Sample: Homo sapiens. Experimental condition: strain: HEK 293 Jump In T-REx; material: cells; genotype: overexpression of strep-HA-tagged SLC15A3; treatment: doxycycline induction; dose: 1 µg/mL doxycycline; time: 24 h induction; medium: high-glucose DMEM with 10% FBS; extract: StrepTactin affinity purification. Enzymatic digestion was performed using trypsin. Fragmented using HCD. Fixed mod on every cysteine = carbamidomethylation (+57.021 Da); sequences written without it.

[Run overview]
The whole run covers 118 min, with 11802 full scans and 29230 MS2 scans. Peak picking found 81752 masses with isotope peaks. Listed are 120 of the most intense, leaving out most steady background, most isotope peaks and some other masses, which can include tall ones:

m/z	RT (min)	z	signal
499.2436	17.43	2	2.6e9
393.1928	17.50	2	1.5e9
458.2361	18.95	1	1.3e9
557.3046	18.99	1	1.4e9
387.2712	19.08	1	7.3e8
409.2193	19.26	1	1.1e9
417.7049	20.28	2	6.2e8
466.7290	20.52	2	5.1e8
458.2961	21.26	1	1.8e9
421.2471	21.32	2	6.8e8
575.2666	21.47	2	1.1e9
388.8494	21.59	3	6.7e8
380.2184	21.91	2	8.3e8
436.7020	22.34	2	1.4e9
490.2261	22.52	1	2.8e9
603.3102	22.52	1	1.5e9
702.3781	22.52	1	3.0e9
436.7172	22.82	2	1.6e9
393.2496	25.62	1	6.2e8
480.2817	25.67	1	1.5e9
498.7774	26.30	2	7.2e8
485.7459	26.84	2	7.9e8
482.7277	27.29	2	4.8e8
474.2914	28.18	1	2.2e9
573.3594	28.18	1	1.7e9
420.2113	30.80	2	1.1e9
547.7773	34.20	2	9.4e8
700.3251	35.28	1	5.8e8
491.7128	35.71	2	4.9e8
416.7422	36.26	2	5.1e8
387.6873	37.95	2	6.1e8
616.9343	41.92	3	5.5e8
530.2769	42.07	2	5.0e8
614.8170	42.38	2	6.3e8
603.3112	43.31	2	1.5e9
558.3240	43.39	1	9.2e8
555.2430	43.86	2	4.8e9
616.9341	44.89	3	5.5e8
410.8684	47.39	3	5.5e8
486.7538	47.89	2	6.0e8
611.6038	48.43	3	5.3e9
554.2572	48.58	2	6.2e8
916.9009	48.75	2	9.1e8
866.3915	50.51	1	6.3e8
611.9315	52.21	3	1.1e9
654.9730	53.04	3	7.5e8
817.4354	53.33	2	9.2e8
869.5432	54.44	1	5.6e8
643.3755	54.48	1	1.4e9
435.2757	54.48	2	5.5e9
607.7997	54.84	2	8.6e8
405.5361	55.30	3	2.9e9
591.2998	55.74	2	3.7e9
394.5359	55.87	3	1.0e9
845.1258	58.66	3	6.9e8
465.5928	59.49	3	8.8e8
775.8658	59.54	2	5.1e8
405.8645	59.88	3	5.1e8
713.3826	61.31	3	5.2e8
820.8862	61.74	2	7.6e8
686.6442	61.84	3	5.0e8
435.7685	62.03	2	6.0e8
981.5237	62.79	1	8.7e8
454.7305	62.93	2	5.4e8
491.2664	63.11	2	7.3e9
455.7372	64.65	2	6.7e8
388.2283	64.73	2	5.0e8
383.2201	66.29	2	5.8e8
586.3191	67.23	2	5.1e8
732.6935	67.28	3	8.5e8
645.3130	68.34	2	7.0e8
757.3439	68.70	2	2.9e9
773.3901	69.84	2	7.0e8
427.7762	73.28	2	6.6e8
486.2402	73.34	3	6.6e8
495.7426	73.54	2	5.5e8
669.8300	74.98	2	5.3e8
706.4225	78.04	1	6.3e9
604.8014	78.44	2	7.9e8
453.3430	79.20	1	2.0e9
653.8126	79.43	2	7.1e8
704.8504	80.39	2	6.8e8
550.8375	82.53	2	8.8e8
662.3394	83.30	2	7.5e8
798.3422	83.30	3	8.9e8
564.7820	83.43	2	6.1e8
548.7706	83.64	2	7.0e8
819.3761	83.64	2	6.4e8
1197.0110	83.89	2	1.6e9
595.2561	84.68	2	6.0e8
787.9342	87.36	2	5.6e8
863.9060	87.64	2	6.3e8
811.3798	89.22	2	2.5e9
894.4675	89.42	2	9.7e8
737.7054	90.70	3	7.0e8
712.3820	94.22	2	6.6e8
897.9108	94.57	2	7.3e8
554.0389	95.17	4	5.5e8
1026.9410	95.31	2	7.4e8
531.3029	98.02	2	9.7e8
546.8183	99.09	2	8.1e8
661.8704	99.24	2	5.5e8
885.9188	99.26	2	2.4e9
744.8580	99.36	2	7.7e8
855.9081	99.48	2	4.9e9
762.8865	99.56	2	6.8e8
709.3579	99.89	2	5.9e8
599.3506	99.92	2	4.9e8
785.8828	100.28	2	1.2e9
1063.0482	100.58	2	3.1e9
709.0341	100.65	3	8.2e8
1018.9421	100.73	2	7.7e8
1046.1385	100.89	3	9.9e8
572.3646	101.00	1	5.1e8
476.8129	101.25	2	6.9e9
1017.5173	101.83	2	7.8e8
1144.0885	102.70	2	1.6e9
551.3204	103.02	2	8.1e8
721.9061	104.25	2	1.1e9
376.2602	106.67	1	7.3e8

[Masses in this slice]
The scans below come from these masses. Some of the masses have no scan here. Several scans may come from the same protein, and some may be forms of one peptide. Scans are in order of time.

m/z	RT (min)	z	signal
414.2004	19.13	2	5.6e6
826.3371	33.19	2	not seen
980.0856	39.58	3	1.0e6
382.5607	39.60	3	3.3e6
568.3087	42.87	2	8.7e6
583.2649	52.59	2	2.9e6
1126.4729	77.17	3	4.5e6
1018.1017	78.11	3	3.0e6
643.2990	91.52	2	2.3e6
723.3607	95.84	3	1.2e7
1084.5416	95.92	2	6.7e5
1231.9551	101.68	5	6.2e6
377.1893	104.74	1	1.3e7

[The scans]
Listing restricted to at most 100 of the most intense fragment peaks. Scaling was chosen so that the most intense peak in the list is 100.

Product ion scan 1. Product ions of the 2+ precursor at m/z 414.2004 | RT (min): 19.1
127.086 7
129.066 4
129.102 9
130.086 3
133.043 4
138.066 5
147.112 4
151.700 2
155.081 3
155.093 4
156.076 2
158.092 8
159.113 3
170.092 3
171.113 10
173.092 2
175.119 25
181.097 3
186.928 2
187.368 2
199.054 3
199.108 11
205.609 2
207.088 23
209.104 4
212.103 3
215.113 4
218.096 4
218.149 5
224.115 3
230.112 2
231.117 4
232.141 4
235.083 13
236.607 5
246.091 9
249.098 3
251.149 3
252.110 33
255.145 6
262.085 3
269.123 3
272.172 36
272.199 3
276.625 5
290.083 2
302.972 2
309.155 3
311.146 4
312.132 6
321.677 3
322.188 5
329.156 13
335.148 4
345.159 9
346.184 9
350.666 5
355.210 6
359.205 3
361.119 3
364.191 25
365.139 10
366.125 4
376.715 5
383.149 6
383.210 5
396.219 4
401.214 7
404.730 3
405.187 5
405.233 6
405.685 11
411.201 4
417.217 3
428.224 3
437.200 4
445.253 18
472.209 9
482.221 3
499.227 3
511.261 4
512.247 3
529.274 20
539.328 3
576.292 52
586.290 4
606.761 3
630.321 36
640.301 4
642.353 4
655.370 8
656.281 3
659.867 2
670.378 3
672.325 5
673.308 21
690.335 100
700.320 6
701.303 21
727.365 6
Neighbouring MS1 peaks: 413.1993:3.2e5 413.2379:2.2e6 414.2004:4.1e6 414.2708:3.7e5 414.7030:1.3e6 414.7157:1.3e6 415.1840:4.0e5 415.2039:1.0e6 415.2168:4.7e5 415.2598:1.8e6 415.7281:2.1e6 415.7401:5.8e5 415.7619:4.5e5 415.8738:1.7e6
Proposed peptides:
#1 HNMVNGR (99%)
Annotated peaks: 690.335: y6+; 576.292: y5+; 252.110: b2+; 175.119: y1+; 673.308: y6-NH3+; 445.253: y4+; 329.156: y3-NH3+; 235.083: b2-NH3+; 405.685: parent-NH3++; 365.139: b3-H2O+; 246.091: int(NM); 346.184: y3+; 345.159: int(NMV); 158.092: y1-NH3+; 383.149: b3+; 218.096: int(NM-CO); 231.117: int(MV); 215.113: y2-NH3+; 366.125: b3-NH3+; 232.141: y2+; 224.115: a2+; 482.221: b4+; 428.224: y4-NH3+

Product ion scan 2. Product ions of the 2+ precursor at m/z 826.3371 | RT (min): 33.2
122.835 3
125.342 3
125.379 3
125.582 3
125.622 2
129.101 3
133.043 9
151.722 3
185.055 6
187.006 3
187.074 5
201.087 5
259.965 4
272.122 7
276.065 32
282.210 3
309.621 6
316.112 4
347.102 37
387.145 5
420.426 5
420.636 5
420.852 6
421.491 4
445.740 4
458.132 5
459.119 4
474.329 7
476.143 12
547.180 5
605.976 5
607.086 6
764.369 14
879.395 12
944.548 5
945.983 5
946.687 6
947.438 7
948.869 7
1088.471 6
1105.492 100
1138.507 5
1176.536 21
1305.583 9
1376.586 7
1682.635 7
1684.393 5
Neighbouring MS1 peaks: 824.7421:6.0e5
Proposed peptides: unassigned

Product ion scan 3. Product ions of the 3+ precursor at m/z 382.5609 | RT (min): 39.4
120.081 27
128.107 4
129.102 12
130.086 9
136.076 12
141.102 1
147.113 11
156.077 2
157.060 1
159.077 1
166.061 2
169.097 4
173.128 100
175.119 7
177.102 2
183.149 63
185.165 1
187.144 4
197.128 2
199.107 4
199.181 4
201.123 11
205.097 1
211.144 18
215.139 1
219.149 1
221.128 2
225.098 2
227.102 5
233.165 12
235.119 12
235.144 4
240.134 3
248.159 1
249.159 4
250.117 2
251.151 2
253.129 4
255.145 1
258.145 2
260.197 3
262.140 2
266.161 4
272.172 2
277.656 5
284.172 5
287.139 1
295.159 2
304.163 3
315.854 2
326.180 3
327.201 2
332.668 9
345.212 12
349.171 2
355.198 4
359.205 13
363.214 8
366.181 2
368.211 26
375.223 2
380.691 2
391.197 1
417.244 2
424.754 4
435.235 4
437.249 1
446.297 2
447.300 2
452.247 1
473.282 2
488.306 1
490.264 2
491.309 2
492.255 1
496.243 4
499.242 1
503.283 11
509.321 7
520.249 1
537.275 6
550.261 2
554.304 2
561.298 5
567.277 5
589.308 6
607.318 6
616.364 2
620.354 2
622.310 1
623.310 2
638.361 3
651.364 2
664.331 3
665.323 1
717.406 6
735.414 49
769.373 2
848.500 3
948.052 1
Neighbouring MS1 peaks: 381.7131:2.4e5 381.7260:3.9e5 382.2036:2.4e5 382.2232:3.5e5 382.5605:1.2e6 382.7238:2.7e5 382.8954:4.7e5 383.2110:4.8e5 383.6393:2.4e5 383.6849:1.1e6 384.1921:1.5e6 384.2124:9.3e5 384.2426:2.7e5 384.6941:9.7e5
Proposed peptides:
#1 SLPLPEKPHK (99%)
Annotated peaks: 173.128: a2+; 735.414: y6+; 368.211: y6++; 359.205: y6-H2O++; 129.102: y1-H2O+; 201.123: b2+; 147.113: y1+; 130.086: y1-NH3+; 363.214: y3-H2O+; 509.321: y4+; 717.406: y6-H2O+; 589.308: int(PEKPH); 284.172: y2+; 266.161: y2-H2O+; 424.754: y7++; 355.198: int(PEK); 638.361: y5+; 848.500: y7+; 491.309: y4-H2O+; 620.354: y5-H2O+; 315.854: y8+++; 473.282: y8++; 452.247: int(PEKP); 492.255: int(EKPH)

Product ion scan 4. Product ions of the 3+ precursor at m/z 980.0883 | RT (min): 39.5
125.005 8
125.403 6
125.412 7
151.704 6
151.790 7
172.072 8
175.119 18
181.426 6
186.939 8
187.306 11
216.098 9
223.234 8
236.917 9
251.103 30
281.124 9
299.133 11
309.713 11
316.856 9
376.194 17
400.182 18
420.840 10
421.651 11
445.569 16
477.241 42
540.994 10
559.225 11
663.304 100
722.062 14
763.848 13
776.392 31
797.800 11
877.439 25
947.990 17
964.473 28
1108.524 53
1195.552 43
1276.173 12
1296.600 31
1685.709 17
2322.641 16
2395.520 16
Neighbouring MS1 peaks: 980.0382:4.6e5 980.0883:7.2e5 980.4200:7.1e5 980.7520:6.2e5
Proposed peptides:
#1 DYPSNTTSSTSNSGNETSGSSTIGETSNR (90%)
Annotated peaks: 663.304: y6+; 1108.524: y11+; 1195.552: y12+; 477.241: y4+; 1296.600: y13+; 776.392: y7+; 251.103: a2+; 964.473: y9+; 877.439: y8+; 175.119: y1+; 400.182: int(PSNT); 376.194: y3+; 299.133: int(PSN); 216.098: int(NT); 281.124: int(PSN-H2O); 172.072: int(GN)

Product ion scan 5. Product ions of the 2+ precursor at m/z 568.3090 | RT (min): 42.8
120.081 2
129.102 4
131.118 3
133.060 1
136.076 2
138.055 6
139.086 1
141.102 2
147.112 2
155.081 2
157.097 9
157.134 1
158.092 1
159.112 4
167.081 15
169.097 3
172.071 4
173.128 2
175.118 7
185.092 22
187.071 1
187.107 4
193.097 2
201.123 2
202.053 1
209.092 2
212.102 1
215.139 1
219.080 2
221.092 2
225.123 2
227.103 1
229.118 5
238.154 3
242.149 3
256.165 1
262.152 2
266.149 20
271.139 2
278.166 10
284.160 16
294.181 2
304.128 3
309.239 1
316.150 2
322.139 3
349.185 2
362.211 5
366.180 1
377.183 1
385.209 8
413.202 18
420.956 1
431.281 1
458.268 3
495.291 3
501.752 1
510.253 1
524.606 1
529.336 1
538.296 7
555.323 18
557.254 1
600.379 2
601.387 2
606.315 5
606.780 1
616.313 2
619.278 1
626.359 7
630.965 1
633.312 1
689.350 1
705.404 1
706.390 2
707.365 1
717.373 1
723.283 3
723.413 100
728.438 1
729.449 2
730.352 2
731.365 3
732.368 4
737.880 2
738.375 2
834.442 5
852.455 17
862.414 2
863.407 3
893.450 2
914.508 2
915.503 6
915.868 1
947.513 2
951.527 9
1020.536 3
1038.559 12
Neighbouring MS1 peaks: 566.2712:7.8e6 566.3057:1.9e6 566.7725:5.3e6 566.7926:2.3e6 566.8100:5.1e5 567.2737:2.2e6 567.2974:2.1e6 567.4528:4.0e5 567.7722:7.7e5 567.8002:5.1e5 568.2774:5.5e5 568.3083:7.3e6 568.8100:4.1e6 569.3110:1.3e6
Proposed peptides:
#1 PSVEPAPPVSR (99%)
Annotated peaks: 723.413: y7+; 185.092: b2+; 266.149: b3-H2O+; 555.323: y5+; 413.202: b4+; 852.455: y8+; 284.160: b3+; 167.081: b2-H2O+; 1038.559: y10+; 278.166: y5++; 951.527: y9+; 157.097: a2+; 385.209: a4+; 538.296: y5-NH3+; 626.359: y6+; 175.118: y1+; 229.118: int(VE); 834.442: y8-H2O+; 362.211: y7++; 187.107: int(SV); 159.112: int(SV-CO); 169.097: int(PA); 1020.536: y10-H2O+; 458.268: y4+; 706.390: y7-NH3+; 316.150: int(SVE); 201.123: int(VE-CO); 294.181: int(PPV); 141.102: int(PA-CO); 209.092: int(EP-H2O); 262.152: y2+; 256.165: a3+; 705.404: y7-H2O+; 510.253: b5+; 227.103: int(EP); 158.092: y1-NH3+

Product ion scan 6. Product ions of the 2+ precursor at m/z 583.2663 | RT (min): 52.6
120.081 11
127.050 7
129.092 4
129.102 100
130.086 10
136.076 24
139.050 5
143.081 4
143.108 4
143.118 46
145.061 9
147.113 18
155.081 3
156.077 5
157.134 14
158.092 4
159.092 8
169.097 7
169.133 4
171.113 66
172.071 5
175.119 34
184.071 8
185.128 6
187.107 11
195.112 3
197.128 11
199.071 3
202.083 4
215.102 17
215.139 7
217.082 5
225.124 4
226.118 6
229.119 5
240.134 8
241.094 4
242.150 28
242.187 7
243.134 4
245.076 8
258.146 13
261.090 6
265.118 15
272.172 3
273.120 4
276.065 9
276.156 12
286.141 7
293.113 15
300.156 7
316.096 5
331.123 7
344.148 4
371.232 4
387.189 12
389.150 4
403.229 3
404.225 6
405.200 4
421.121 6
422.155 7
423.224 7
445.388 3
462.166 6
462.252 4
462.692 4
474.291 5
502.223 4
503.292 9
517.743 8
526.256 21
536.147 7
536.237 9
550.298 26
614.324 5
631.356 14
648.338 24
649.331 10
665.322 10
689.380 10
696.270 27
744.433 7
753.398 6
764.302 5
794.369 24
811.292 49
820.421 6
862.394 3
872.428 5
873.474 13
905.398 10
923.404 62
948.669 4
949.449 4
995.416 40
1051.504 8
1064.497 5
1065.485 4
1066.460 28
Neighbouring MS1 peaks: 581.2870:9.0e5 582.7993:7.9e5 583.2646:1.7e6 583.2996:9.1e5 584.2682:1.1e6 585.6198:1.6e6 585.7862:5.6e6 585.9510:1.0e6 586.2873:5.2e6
Proposed peptides:
#1 VAALDCMEEK (99%)
Annotated peaks: 129.102: y1-H2O+; 171.113: b2+; 811.292: y6+; 143.118: a2+; 995.416: y8+; 242.150: b3+; 1066.460: y9+; 696.270: y5+; 147.113: y1+; 258.146: y2-H2O+; 387.189: y3-H2O+; 276.156: y2+; 130.086: y1-NH3+; 536.237: y4+; 536.147: int(DCME); 300.156: int(ALD); 421.121: int(CME); 389.150: int(LDC); 405.200: y3+; 462.692: y7++
Likely co-fragmented peptide: IKEEDFIDR (2+), giving 175.119: y1+; 242.187: b2+; 403.229: y3+; 550.298: y4+; 665.322: y5+; 794.369: y6+; 923.404: y7+; 1051.504: y8+

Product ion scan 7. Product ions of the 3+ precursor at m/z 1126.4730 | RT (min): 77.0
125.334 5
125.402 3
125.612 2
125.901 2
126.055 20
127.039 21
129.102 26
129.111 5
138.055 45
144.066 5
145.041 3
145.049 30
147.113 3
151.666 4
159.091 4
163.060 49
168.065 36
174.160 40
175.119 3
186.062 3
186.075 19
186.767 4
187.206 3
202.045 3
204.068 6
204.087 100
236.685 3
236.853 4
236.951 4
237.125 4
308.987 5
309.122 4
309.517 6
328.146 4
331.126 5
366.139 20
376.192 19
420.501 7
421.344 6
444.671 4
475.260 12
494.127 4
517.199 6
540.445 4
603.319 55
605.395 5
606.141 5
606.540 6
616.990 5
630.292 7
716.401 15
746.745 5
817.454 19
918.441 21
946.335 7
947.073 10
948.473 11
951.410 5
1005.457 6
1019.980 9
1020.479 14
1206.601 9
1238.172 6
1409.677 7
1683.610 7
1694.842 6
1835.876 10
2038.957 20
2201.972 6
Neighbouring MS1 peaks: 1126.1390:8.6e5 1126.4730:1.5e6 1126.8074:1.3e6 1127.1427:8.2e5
Proposed peptides:
#1 WTNDLGSN(HexNAc2Hex7)MTIGAVNSR via the M+1 peak (90%)
Annotated peaks: 204.087: HexNAc; 603.319: y6+; 138.055: HexNAc fragment; 168.065: HexNAc-2H2O; 918.441: Y0++; 366.139: HexHexNAc; 2038.957: Y1+; 186.075: HexNAc-H2O; 817.454: y8+; 376.192: y3+; 716.401: y7+; 1020.479: Y1++ isotope; 475.260: y4+; 1835.876: Y0+; 1206.601: y12+; 1019.980: Y1++; 630.292: b5+; 517.199: b4+; 144.066: HexNAc fragment; 331.126: int(TND); 159.091: imm. W; 175.119: y1+

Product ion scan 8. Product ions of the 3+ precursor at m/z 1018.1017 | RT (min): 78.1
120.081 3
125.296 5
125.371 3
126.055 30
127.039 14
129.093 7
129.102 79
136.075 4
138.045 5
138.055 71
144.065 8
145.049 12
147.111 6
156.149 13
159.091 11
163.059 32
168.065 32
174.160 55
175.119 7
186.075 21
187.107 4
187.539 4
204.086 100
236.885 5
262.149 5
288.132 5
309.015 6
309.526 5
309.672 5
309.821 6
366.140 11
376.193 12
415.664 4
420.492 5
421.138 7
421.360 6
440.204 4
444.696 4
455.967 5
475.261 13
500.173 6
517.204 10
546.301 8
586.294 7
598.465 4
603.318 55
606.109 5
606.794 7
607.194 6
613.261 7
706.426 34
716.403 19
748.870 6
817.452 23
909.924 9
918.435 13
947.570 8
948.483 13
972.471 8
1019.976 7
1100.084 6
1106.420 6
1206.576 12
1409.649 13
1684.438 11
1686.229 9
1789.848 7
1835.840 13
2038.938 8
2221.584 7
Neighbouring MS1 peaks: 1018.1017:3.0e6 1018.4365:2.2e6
Proposed peptides:
#1 WTNDLGSN(HexNAc2Hex5)MTIGAVNSR (90%)
Annotated peaks: 204.086: HexNAc; 138.055: HexNAc fragment; 603.318: y6+; 168.065: HexNAc-2H2O; 817.452: y8+; 186.075: HexNAc-H2O; 716.403: y7+; 1835.840: Y0+; 918.435: Y0++; 948.483: y9+; 475.261: y4+; 376.193: y3+; 1206.576: y12+; 159.091: imm. W; 366.140: HexHexNAc; 517.204: b4+; 2038.938: Y1+; 144.065: HexNAc fragment; 546.301: y5+; 613.261: b5-NH3+; 175.119: y1+; 1019.976: Y1++; 586.294: y6-NH3+; 500.173: b4-NH3+; 288.132: b2+; 262.149: y2+

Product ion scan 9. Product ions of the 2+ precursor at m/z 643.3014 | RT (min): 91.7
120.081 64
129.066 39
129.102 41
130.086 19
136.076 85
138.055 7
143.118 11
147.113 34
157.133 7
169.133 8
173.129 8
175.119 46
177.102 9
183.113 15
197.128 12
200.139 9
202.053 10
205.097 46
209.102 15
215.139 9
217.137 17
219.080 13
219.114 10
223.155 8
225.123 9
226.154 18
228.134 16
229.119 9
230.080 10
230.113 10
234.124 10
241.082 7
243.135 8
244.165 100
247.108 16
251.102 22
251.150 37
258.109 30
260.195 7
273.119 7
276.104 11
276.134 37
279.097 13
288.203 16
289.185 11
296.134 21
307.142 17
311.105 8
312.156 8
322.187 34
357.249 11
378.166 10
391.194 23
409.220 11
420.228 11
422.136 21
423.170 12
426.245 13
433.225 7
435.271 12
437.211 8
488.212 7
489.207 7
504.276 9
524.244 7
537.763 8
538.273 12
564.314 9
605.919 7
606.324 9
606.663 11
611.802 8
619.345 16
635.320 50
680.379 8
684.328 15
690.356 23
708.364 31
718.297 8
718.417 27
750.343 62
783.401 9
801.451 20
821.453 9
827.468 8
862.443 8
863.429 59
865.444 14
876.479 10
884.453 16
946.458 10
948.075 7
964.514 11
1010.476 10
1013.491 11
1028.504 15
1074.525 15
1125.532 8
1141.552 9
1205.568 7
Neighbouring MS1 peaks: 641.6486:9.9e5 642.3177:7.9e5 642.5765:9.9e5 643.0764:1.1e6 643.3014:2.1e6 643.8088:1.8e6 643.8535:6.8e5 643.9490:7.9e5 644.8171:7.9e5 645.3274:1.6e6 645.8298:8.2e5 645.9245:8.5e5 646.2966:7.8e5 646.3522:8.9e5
Proposed peptides:
#1 FGAM(ox)LDMLTDR (99%)
Annotated peaks: 120.081: imm. F; 750.343: y6+; 863.429: y7+; 635.320: y5+; 205.097: b2+; 175.119: y1+; 276.134: b3+; 391.194: y3+; 1074.525: y10-CH4SO+; 423.170: b4+; 276.104: int(GAM(ox)); 1010.476: y8+; 177.102: a2+; 504.276: y4+; 273.119: y2-NH3+

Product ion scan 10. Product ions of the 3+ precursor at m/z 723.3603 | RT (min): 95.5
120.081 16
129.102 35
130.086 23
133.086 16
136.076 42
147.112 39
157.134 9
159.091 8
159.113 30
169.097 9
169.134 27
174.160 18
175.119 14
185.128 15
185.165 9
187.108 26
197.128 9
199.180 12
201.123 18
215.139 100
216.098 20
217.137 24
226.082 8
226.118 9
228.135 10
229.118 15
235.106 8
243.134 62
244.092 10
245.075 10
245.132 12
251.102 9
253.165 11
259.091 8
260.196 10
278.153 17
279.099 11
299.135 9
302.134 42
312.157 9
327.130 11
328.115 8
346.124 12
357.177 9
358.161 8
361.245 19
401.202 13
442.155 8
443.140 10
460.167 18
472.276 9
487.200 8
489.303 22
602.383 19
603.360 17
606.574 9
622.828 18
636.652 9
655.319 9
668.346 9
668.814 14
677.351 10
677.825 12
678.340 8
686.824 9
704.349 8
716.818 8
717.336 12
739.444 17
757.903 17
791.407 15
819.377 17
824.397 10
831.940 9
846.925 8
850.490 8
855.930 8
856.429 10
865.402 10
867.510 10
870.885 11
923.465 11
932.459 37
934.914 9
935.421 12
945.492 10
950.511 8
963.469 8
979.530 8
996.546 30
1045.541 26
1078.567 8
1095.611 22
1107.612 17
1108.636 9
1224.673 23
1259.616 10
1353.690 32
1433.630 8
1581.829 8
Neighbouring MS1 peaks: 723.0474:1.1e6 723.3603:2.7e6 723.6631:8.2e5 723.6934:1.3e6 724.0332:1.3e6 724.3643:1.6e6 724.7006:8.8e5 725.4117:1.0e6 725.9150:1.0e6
Proposed peptides:
#1 LENTEDIEEVEQHIQTIK (99%)
Annotated peaks: 215.139: a2+; 243.134: b2+; 147.112: y1+; 129.102: y1-H2O+; 1353.690: y11+; 996.546: y8+; 130.086: y1-NH3+; 1224.673: y10+; 1095.611: y9+; 489.303: y4+; 361.245: y3+; 602.383: y5+; 460.167: int(NTED); 739.444: y6+; 791.407: y13++; 346.124: int(TED); 867.510: y7+; 677.351: y11++; 856.429: y14++ isotope; 260.196: y2+; 472.276: y4-NH3+; 357.177: b3+; 668.346: y11-H2O++; 963.469: y16++; 855.930: y14++; 979.530: y8-NH3+; 846.925: y14-H2O++; 1581.829: y13+; 487.200: int(EDIE); 358.161: int(EDI); 328.115: int(TED-H2O)

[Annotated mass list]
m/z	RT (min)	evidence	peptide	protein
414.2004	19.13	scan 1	HNMVNGR	QSOX2
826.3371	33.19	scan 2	unlabelled	-
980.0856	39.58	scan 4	DYPSNTTSSTSNSGNETSGSSTIGETSNR	a variant or close relative of RBM23
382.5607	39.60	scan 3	SLPLPEKPHK	QSOX2
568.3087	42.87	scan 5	PSVEPAPPVSR	RNASEH1
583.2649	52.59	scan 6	VAALDCMEEK	QSOX2
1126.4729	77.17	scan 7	WTNDLGSN(HexNAc2Hex7)MTIGAVNSR via the M+1 peak	AVD of Gallus gallus, a contaminant
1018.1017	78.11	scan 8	WTNDLGSN(HexNAc2Hex5)MTIGAVNSR	AVD of Gallus gallus, a contaminant
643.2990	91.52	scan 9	FGAM(ox)LDMLTDR	CDIPT
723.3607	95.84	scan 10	LENTEDIEEVEQHIQTIK	LMBRD1
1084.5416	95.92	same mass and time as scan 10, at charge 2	LENTEDIEEVEQHIQTIK	LMBRD1
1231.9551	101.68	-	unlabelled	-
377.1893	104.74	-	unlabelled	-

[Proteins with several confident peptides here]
- Scans 1, 3 and 6: 3 peptides of Sulfhydryl oxidase 2 (QSOX2, Q6ZRP7). These scans cover residues 117-126, 296-305 and 508-514 of its 698 residues.